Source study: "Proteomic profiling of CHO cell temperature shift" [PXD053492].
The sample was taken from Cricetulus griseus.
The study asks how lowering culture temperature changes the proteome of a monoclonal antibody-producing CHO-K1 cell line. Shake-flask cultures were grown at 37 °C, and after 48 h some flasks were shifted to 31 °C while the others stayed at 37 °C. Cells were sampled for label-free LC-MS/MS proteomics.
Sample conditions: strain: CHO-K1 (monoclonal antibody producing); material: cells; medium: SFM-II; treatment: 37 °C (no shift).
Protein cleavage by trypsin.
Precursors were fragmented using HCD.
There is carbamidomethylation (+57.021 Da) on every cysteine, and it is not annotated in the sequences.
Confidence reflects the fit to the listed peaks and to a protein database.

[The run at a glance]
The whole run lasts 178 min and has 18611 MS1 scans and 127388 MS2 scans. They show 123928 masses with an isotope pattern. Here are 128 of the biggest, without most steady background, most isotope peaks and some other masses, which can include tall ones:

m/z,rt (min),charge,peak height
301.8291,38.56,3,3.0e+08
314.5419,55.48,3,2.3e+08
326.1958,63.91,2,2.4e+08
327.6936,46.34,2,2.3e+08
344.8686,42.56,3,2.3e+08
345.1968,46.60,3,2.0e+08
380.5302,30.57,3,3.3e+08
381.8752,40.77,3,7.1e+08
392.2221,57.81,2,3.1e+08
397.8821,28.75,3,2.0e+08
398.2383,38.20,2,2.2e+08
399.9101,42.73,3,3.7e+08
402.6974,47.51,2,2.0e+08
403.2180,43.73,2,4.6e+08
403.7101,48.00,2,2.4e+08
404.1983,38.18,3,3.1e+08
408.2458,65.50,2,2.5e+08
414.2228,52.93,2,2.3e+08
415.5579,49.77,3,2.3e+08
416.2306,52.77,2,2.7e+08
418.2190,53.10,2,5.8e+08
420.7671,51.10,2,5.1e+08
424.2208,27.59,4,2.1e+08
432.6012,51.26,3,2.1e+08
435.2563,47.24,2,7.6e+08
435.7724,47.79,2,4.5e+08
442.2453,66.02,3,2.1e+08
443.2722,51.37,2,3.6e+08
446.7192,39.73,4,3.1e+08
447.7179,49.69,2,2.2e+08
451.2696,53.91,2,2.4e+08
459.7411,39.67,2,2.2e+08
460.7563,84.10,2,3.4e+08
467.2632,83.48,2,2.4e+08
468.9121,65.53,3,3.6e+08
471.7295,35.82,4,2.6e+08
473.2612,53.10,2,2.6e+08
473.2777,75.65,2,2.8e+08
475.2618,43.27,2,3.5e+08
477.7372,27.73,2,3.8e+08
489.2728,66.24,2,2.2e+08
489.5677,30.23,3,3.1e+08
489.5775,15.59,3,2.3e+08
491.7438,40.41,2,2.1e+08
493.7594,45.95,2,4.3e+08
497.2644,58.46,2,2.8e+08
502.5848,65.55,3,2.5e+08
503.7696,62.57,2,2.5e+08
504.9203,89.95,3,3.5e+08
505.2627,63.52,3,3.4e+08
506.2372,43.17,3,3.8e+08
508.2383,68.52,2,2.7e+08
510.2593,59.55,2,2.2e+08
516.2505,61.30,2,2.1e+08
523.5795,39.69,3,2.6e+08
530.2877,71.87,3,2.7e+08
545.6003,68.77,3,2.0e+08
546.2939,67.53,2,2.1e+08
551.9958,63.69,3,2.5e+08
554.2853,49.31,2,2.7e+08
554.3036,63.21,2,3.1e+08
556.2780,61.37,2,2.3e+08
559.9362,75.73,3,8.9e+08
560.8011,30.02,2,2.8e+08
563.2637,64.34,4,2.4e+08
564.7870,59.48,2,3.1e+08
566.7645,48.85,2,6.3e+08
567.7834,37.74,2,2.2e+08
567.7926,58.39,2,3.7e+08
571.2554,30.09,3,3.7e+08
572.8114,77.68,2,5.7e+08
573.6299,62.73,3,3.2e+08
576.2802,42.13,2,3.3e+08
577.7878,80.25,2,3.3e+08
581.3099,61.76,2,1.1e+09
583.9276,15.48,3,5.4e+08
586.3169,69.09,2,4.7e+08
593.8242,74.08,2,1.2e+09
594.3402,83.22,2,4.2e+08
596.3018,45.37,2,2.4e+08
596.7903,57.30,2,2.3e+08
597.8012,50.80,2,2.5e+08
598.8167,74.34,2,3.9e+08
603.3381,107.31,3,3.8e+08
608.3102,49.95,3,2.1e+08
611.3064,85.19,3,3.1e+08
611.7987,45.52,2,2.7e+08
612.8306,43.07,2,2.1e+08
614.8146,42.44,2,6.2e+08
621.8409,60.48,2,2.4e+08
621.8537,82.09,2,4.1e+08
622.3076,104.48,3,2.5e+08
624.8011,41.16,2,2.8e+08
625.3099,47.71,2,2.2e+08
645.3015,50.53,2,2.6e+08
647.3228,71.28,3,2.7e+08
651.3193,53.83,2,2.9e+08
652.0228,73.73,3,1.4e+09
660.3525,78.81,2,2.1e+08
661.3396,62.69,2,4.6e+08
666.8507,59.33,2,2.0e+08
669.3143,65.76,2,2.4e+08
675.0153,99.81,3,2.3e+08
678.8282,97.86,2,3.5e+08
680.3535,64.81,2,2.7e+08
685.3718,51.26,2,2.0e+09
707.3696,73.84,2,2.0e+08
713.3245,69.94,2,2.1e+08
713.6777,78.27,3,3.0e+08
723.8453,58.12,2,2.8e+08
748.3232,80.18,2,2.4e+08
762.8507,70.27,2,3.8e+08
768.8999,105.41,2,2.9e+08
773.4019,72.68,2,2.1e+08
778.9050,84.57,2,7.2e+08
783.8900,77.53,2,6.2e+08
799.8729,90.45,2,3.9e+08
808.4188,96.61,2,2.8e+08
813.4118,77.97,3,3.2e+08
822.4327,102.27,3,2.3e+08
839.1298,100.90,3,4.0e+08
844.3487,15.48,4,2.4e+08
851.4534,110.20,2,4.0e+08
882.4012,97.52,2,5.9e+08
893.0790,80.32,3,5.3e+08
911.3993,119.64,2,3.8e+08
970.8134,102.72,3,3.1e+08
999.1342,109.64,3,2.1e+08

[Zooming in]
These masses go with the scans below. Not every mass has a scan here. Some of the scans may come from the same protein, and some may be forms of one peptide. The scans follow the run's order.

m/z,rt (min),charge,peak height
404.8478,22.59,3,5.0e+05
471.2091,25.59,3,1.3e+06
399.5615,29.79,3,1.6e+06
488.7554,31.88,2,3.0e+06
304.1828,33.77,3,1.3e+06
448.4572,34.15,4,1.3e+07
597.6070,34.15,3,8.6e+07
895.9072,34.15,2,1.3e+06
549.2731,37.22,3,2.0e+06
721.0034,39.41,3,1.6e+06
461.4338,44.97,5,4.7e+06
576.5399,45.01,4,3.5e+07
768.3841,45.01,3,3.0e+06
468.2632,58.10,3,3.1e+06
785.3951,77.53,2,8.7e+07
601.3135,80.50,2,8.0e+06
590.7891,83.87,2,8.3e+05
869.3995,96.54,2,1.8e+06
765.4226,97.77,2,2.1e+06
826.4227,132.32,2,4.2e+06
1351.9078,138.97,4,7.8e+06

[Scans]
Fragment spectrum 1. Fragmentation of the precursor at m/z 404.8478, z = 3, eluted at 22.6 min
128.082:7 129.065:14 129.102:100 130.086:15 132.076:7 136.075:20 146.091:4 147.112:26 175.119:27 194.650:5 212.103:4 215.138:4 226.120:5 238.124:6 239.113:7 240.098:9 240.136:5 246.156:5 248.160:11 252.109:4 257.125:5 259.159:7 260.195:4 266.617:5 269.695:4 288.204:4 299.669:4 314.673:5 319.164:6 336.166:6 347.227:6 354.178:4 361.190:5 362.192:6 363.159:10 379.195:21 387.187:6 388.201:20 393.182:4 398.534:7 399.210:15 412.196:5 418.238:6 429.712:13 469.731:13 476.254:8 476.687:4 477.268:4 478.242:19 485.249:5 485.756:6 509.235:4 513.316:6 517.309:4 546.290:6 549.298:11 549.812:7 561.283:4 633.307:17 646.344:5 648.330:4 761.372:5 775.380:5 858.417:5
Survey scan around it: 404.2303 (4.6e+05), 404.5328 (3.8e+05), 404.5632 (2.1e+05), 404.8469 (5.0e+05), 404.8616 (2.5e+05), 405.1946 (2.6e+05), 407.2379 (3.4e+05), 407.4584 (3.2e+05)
Top hit: NCYEEVKDR
Estimated probability: 0.99
Assignments:
175.12: y1
379.20: y6-H2O++
136.08: imm Y
388.20: y6++
469.73: y7++
259.16: y4++
418.24: y3
646.34: y5
775.38: y6
314.67: y5-H2O++
517.31: y4

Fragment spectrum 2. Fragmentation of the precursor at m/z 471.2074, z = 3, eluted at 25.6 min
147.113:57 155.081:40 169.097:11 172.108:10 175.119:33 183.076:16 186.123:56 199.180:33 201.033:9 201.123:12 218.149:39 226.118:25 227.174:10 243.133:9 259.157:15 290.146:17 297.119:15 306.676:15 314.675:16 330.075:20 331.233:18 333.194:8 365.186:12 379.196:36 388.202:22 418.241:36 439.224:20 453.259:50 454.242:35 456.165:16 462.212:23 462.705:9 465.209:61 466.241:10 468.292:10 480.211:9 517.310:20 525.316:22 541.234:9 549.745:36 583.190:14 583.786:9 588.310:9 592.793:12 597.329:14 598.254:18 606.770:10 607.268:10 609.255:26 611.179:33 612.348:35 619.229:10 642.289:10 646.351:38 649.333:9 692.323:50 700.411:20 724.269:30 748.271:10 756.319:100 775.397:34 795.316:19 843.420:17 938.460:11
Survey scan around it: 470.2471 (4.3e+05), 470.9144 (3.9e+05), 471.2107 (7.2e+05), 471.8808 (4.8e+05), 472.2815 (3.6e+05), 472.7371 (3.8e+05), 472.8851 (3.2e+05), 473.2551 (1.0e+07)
Relative to scan 1, this peptide measures about 199.08 Da heavier. Recurring here: scan 1's y1, y3, y4, y4++, y5, y6 and y6++.
Top hit: QANCYEEVKDR
Estimated probability: 0.90
Assignments:
465.21: parent-H2O+++
646.35: y5
379.20: y6-H2O++
549.75: y8++
418.24: y3
775.40: y6
175.12: y1
388.20: y6++
517.31: y4
598.25: y9-NH3++
290.15: y2
183.08: b2-NH3
456.17: b4-H2O
314.68: y5-H2O++
297.12: b3-NH3
259.16: y4++
938.46: y7
172.11: a2
748.27: b6-H2O
619.23: b5-H2O
607.27: y9++ iso1
606.77: y9++
642.29: y10++
541.23: y8-NH3++

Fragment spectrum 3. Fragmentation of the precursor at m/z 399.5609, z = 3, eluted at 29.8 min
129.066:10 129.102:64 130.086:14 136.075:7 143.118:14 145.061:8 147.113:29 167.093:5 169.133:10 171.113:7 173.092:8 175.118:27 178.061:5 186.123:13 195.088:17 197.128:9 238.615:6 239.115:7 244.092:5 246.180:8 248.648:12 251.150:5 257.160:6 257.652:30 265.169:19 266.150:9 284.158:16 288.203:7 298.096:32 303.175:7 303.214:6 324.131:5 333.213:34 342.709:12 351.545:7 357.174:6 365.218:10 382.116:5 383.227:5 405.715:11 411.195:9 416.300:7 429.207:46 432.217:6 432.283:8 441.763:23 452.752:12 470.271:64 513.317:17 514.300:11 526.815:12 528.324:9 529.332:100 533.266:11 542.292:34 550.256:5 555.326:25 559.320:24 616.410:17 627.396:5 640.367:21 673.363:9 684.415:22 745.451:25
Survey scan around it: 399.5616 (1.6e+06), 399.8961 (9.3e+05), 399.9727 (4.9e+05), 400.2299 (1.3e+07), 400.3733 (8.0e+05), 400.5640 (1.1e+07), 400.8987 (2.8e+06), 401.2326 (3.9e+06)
Top hit: SGIGHESLLKR
Estimated probability: 0.99
Assignments:
470.27: y8++
175.12: y1
745.45: y6
555.33: y10++
441.76: y7++
616.41: y5
526.82: y9++
145.06: b2
416.30: y3
351.55: y9+++
303.21: y2
324.13: internal-GHE

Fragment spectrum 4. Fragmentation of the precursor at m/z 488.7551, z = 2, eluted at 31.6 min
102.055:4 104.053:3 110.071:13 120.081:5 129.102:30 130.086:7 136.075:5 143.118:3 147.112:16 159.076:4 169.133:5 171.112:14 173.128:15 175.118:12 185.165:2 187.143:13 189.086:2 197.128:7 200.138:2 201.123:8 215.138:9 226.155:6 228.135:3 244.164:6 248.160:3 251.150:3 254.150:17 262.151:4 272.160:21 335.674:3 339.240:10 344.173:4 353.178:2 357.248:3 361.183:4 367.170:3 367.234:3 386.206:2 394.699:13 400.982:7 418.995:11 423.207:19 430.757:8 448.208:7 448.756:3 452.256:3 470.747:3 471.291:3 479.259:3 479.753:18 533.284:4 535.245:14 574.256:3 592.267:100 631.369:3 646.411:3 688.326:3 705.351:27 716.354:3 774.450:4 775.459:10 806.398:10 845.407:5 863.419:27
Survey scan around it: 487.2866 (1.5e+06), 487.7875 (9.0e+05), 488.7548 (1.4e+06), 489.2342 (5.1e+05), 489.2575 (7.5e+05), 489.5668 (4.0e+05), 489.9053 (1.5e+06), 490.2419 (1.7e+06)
Top hit: LGTLGSSGER
Estimated probability: 0.99
Assignments:
592.27: y6
705.35: y7
863.42: y9
272.16: b3
423.21: y9-H2O++
479.75: parent-H2O++
254.15: b3-H2O
535.25: y5
171.11: b2
187.14: internal-TL-CO
394.70: y8-H2O++
175.12: y1
806.40: y8
215.14: internal-TL
197.13: internal-TL-H2O
448.21: y4
244.16: a3
845.41: y9-H2O
159.08: internal-GT
102.06: imm E
361.18: y3
344.17: y7-H2O++
143.12: a2
367.23: b4-H2O
574.26: y6-H2O
688.33: y7-NH3
353.18: y7++

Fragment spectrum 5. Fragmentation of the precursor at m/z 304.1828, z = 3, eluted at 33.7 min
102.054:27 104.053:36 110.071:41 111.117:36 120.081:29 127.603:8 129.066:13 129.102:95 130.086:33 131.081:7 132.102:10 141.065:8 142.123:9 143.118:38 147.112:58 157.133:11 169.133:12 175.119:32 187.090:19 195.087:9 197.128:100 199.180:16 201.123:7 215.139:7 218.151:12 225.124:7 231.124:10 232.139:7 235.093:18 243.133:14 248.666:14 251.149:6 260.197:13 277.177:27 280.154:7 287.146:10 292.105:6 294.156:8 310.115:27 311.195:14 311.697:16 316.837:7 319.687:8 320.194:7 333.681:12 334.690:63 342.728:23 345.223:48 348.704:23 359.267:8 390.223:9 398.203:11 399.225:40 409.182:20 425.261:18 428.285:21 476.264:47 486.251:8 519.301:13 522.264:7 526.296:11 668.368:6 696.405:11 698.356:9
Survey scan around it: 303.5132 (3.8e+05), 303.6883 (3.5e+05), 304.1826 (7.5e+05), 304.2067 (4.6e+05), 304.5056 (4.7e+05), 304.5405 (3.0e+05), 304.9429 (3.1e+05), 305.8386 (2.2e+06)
Top hit: LTGIKHEL
Estimated probability: 0.99
Assignments:
197.13: b2-H2O
110.07: imm H
399.23: y7++
102.05: imm E
348.70: y6++
243.13: y2-H2O
398.20: y3
526.30: y4
696.41: y6
132.10: y1
390.22: b7++
320.19: y5++
215.14: b2

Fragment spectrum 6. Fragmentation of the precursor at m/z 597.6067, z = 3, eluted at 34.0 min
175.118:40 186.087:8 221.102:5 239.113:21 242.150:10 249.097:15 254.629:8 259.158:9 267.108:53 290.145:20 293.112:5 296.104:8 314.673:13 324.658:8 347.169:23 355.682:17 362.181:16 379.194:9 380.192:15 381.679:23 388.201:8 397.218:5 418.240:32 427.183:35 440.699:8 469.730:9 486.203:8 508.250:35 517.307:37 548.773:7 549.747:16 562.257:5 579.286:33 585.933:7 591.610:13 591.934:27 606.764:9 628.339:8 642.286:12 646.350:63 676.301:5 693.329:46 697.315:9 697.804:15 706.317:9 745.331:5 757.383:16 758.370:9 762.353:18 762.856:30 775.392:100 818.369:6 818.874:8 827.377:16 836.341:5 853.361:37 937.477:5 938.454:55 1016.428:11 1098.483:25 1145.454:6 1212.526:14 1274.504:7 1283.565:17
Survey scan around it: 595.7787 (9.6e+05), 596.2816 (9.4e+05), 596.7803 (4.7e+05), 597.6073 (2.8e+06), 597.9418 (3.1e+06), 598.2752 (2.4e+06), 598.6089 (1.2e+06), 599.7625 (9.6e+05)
Relative to scan 2, the neutral mass is about 379.20 Da heavier. Recurring here: that scan's y4++, y5, y6, y6++, y7, y8++, y9++ and y10++.
Top hit: HELQANCYEEVKDR
Estimated probability: 0.99
Assignments:
775.39: y6
646.35: y5
938.45: y7
267.11: b2
693.33: b6
175.12: y1
517.31: y4
853.36: b7
508.25: b4
427.18: b7++
579.29: b5
418.24: y3
762.86: y12++
591.93: parent-NH3+++
1098.48: y8
347.17: b6++
239.11: a2
290.15: y2
1283.57: y10
757.38: y6-H2O
827.38: y13++
549.75: y8++
362.18: b3-H2O
697.80: y11-NH3++
249.10: b2-H2O
380.19: b3
1212.53: y9
314.67: y5-H2O++
642.29: y10++
1016.43: b8
242.15: internal-LQ
606.76: y9++
469.73: y7++
697.32: y11-H2O++
379.19: y6-H2O++
259.16: y4++
706.32: y11++
758.37: y6-NH3
628.34: y5-H2O
186.09: internal-AN
254.63: b4++
388.20: y6++
818.87: y13-H2O++ iso1
1274.50: b10
1145.45: b9
818.37: y13-H2O++
293.11: internal-YE
836.34: b7-NH3
562.26: b5-NH3
676.30: b6-NH3

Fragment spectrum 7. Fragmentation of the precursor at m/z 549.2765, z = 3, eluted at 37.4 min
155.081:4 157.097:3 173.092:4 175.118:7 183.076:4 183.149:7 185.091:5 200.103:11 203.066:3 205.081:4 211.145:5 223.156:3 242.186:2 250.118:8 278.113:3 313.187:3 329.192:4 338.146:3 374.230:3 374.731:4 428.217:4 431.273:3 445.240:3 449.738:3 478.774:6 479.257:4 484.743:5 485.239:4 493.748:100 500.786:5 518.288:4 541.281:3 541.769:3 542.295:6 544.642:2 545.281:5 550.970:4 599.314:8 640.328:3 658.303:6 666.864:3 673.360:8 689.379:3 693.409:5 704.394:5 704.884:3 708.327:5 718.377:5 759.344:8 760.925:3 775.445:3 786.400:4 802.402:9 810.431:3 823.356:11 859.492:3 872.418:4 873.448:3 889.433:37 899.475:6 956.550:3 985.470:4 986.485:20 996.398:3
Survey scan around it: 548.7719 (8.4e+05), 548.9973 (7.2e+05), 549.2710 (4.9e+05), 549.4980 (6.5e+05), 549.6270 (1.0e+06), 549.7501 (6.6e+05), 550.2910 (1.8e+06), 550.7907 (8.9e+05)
Top hit: AQEVFLNSPLQEDR
Estimated probability: 0.30
Competing matches: none of these, probability 0.70
Assignments:
889.43: b8
986.49: b9
200.10: b2
802.40: b7
175.12: y1
183.08: b2-NH3

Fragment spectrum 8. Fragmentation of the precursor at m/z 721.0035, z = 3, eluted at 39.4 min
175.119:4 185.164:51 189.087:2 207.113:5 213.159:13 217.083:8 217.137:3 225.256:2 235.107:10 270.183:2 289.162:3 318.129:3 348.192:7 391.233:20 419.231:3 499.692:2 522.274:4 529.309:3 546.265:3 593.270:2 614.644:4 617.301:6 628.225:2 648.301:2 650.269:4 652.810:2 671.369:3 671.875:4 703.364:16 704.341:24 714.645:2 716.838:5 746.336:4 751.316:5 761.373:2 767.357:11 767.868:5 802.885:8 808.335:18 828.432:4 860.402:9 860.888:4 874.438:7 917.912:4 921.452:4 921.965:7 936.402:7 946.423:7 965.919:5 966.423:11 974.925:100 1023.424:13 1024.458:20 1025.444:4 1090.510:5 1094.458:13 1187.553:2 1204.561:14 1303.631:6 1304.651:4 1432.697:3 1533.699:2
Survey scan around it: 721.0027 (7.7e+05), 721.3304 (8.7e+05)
Top hit: IVGGDDATEVNSEKEAQENR
Estimated probability: 0.99
Assignments:
974.93: y18++
185.16: a2
1024.46: y19++
1204.56: y10
213.16: b2
767.36: y13++
966.42: y18-NH3++
860.40: y15++
802.89: y14++
217.08: internal-SE
874.44: y7
946.42: y17++
617.30: y5
1303.63: y11
965.92: y18-H2O++
1090.51: y9
716.84: y12++
746.34: y6
917.91: y16++
175.12: y1
289.16: y2
546.27: y4
189.09: internal-SE-CO
1533.70: y13
270.18: b3
Probable co-eluting peptide: SFIASQGTGNSCGR/2 at m/z 721.32, with b2 235.11, b3 348.19, b4 419.23, y6 650.27, y7 751.32, y8 808.34, y9 936.40, y10 1023.42, y11 1094.46

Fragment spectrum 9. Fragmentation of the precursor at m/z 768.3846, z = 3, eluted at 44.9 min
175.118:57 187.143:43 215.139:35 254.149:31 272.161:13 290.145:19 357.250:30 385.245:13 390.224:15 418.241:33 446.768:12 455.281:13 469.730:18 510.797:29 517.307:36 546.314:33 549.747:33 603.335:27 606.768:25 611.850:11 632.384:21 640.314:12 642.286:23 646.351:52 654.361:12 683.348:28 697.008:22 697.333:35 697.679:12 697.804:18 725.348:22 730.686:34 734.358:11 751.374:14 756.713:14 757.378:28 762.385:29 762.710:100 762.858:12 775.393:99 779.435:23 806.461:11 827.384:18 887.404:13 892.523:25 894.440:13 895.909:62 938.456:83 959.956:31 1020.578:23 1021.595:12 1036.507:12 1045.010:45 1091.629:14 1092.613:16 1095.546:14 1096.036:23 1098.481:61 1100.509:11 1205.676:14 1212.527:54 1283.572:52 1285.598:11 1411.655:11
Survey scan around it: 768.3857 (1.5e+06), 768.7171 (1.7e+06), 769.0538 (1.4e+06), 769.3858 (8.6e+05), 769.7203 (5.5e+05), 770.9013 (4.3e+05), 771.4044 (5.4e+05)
Against scan 6, this peptide measures about 512.33 Da heavier. Shared peaks include scan 6's y8, y8++, y9, y9++, y10, y10++, y12++ and y13++. Moved by the same mass, divided by the ion's charge: that scan's b2 to 779.44 (b7 here), b3 to 892.52 (b8 here), b4 to 1020.58 (b9 here), b4++ to 510.80 (b9++ here), b5 to 1091.63 (b10 here).
Top hit: LTGIKHELQANCYEEVKDR
Estimated probability: 0.99
Assignments:
762.71: parent-NH3+++
775.39: y6
938.46: y7
895.91: y14++
1098.48: y8
175.12: y1
1212.53: y9
646.35: y5
1283.57: y10
1045.01: y17++
187.14: a2
517.31: y4
215.14: b2
730.69: y18+++
546.31: b10++
549.75: y8++
418.24: y3
959.96: y15++
254.15: b3-H2O
357.25: a4
510.80: b9++
762.39: parent-H2O+++
683.35: b12++
757.38: y6-H2O
603.34: b11++
606.77: y9++
892.52: b8
779.44: b7
642.29: y10++
1020.58: b9
697.01: y17+++
632.38: b6-H2O
290.15: y2
827.38: y13++
697.80: y11-NH3++
469.73: y7++
390.22: b7++
1205.68: b11
1091.63: b10
1095.55: y18++
272.16: b3
887.40: y14-NH3++
385.25: b4
1036.51: y17-NH3++
762.86: y12++
446.77: b8++

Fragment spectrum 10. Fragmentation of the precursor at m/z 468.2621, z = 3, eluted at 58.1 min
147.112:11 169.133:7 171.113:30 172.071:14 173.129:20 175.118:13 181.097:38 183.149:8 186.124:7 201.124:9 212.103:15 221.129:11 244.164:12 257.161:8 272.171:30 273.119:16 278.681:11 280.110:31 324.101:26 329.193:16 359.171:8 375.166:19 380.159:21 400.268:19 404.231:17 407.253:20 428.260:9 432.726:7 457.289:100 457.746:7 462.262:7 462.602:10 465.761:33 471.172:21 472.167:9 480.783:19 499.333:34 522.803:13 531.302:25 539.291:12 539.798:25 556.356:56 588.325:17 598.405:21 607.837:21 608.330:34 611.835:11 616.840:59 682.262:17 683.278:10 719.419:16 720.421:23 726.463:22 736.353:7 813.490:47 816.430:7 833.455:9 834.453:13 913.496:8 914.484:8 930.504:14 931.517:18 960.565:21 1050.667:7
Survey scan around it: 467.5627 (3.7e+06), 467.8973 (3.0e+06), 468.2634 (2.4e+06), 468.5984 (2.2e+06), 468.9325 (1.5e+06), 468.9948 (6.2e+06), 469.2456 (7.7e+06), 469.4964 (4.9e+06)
Top hit: GIGNTFSQVVKPR
Estimated probability: 0.99
Assignments:
616.84: y11++
813.49: y7
608.33: y11-NH3++
499.33: y4
272.17: y2
171.11: b2
531.30: y9++
726.46: y6
607.84: y11-H2O++
960.57: y8
598.41: y5
407.25: y7++
480.78: y8++
400.27: y3
588.33: y10++
273.12: internal-GNT
522.80: y9-NH3++
175.12: y1
462.26: parent-H2O+++
Probable co-eluting peptide: YCFPNYVGRPK/3 at m/z 467.56, with y1 147.11, y2 244.16, b2 324.10, y4 457.29, b3 471.17, y5 556.36, b5 682.26, y6 719.42

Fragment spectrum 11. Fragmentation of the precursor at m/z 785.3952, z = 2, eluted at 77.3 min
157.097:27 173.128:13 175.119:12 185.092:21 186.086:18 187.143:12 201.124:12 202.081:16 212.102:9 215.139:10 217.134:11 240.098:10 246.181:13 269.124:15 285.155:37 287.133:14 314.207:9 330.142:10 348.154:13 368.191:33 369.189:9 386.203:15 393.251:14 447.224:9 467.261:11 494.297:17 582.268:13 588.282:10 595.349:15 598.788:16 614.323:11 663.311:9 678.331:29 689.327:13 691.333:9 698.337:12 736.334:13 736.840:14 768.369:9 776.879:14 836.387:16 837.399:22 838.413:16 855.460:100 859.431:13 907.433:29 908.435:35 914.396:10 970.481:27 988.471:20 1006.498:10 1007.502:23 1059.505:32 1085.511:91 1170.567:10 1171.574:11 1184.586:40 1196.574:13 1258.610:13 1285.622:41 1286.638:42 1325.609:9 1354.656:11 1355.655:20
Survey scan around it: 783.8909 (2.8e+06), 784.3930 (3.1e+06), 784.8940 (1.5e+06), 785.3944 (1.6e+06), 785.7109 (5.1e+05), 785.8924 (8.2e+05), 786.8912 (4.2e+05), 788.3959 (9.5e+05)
Top hit: VGQTVDDPYTTFVK
Estimated probability: 0.99
Assignments:
855.46: y7
1085.51: y9
1285.62: y11
1184.59: y10
285.16: b3
368.19: b4-H2O
970.48: y8
157.10: b2
186.09: internal-GQ
494.30: y4
269.12: internal-GQT-H2O
386.20: b4
595.35: y5
776.88: parent-NH3++
393.25: y3
287.13: internal-GQT
173.13: internal-TV-CO
246.18: y2
201.12: internal-TV
698.34: y12-H2O++
467.26: b5-H2O

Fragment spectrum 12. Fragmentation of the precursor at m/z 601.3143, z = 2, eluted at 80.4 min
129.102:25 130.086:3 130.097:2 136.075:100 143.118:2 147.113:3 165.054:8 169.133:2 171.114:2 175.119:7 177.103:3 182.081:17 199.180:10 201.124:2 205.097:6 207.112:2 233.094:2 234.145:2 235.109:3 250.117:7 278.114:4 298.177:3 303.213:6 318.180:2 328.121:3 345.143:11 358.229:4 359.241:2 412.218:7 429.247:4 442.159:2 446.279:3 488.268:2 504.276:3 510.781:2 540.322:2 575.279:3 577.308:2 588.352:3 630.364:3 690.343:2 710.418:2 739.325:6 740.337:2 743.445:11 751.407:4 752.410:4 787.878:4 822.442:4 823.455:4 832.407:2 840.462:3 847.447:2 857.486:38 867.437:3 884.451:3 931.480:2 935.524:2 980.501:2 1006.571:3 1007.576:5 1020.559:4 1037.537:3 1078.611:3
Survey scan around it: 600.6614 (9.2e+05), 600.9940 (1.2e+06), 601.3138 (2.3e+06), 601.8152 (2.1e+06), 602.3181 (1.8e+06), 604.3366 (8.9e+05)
Top hit: FGIKPSINYY
Estimated probability: 0.99
Assignments:
136.08: imm Y
857.49: b8
182.08: y1
345.14: y2
743.45: b7
250.12: internal-NY-CO
412.22: internal-PSIN
205.10: b2
739.33: y6-NH3
1020.56: b9
429.25: b8++
278.11: internal-NY
840.46: b8-NH3
630.36: b6
867.44: y7-NH3
446.28: b4
298.18: internal-PSI
575.28: internal-PSINY
884.45: y7
177.10: a2
1037.54: y9-NH3
171.11: internal-GI
143.12: internal-GI-CO
980.50: y8-NH3
318.18: b3
442.16: y3-NH3
201.12: internal-SI
510.78: b9++

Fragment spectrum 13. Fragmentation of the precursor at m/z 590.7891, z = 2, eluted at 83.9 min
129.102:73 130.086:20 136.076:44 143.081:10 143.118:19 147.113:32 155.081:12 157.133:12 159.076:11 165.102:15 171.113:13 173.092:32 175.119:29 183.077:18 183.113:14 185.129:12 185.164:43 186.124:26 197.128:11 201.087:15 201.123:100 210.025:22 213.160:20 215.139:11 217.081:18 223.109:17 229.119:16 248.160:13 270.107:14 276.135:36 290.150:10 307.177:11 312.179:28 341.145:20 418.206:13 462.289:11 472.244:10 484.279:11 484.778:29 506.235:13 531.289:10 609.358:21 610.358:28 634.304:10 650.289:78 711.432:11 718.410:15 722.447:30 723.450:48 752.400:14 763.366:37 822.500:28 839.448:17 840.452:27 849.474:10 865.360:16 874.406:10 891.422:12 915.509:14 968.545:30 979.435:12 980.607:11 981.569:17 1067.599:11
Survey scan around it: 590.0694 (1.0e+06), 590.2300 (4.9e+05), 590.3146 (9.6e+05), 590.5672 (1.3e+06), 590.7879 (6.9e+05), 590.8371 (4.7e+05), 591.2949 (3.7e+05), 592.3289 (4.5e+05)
Top hit: unidentified

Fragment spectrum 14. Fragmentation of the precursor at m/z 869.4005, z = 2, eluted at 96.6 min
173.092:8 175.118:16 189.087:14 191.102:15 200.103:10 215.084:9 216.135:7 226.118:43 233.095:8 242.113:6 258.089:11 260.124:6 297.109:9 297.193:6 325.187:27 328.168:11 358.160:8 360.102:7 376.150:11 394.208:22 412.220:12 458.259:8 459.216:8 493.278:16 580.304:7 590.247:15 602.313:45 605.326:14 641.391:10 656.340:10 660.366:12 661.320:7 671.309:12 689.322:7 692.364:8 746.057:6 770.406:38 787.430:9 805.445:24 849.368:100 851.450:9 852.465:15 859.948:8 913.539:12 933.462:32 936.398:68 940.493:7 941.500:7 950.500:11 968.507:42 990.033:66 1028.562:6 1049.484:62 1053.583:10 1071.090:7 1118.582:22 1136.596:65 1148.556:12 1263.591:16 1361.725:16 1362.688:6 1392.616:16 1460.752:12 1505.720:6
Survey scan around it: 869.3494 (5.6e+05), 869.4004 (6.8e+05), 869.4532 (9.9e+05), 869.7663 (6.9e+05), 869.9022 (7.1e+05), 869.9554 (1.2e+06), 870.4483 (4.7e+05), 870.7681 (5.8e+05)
Top hit: MTIEDVLSPGTCVCR
Estimated probability: 0.99
Assignments:
849.37: y7
936.40: y8
1049.48: y9
1263.59: y11
175.12: y1
1392.62: y12
590.25: b5
671.31: b6-H2O
1148.56: y10
328.17: b3-H2O
215.08: b2-H2O
233.10: b2
358.16: internal-IED
689.32: b6
661.32: a6
1505.72: y13
242.11: internal-SPG

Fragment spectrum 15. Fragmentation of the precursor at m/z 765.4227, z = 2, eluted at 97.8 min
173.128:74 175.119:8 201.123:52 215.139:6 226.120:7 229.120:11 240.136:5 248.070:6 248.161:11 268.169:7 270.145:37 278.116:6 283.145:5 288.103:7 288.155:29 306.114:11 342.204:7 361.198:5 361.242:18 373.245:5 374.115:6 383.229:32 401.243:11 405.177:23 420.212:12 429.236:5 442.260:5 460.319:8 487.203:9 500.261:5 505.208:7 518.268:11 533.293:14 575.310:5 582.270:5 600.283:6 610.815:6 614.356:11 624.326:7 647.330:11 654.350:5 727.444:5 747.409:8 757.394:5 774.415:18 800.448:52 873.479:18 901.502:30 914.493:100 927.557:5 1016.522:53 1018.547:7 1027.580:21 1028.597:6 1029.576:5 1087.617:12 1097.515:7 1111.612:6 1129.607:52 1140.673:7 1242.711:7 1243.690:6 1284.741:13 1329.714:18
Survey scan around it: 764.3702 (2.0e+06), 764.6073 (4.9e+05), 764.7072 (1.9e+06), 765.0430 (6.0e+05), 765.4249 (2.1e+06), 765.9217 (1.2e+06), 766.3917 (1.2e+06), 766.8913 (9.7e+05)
Top hit: SISIIDTPGILSGEK
Estimated probability: 0.99
Assignments:
173.13: a2
1016.52: y10
800.45: y8
1129.61: y11
201.12: b2
270.15: b3-H2O
383.23: b4-H2O
901.50: y9
288.16: b3
1329.71: y13
533.29: y5
420.21: y4
229.12: internal-ID
401.24: b4
342.20: internal-IID
1242.71: y12
1111.61: y11-H2O
500.26: y10-NH3++
429.24: internal-SIID
373.25: a4

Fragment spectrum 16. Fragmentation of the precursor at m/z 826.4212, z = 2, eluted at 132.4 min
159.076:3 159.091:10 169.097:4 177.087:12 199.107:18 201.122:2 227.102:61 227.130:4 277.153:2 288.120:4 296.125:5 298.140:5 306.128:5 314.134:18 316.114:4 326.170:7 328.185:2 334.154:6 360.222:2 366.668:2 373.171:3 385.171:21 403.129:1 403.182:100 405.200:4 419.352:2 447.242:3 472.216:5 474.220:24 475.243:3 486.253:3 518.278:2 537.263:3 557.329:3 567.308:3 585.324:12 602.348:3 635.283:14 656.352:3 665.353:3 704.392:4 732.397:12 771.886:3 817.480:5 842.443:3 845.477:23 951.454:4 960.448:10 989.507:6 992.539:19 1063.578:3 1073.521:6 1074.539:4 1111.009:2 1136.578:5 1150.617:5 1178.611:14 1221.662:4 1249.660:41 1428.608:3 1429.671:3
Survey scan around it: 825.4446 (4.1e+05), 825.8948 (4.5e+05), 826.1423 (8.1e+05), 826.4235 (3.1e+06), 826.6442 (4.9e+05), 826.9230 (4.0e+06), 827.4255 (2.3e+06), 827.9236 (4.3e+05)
Top hit: KEDLVFIFWAPESA
Estimated probability: 0.99
Assignments:
403.18: y4
227.10: internal-PE
1249.66: b10
474.22: y5
845.48: b7
385.17: y4-H2O
992.54: b8
314.13: internal-PES
199.11: internal-PE-CO
1178.61: b9
585.32: b5
732.40: b6
177.09: y2
159.09: imm W
334.15: internal-FW
298.14: internal-APE
296.13: internal-PES-H2O
306.13: y3
817.48: a7
1221.66: a10
169.10: internal-AP
288.12: y3-H2O
704.39: a6
557.33: a5
567.31: b5-H2O
486.25: b4
373.17: b3
665.35: b11-NH3++
159.08: y2-H2O
447.24: internal-IFW
328.19: internal-DLV
518.28: internal-IFWA

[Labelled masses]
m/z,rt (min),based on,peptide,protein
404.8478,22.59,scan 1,NCYEEVKDR,Cfl1
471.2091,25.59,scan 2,QANCYEEVKDR,Cfl1
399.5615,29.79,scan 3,SGIGHESLLKR,Gpatch11
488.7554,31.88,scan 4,LGTLGSSGER,Pgrmc2
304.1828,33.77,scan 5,LTGIKHEL,Cfl1
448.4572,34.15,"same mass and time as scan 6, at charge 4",HELQANCYEEVKDR,Cfl1
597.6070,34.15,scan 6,HELQANCYEEVKDR,Cfl1
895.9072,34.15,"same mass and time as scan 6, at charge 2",HELQANCYEEVKDR,Cfl1
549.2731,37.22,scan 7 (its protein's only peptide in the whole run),AQEVFLNSPLQEDR (only a guess),"Ncoa4, if the peptide is right (rests on one peptide)"
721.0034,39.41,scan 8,IVGGDDATEVNSEKEAQENR,Kif13b
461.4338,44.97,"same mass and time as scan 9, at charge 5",LTGIKHELQANCYEEVKDR,Cfl1
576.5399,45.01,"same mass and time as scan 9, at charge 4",LTGIKHELQANCYEEVKDR,Cfl1
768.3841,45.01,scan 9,LTGIKHELQANCYEEVKDR,Cfl1
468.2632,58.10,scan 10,GIGNTFSQVVKPR,Gpkow
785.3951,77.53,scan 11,VGQTVDDPYTTFVK,Cfl1
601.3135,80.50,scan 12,FGIKPSINYY,Rnaset2
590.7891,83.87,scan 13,unassigned,-
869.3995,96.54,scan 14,MTIEDVLSPGTCVCR,Gpkow
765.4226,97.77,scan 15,SISIIDTPGILSGEK,Ehd1
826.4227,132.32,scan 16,KEDLVFIFWAPESA,Cfl1
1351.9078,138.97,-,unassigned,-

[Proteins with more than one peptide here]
- Scans 1, 2, 5, 6, 9, 11 and 16: 7 peptides of Cofilin 1, non-muscle (Cfl1, G3IDM2). These scans cover residues 60-73, 96-109 and 128-146 of its 166 residues.
- Scans 10 and 14: 2 peptides of G-patch domain and KOW motifs-containing protein (Gpkow, G3HNC0). These scans cover residues 182-194 and 389-403 of its 484 residues.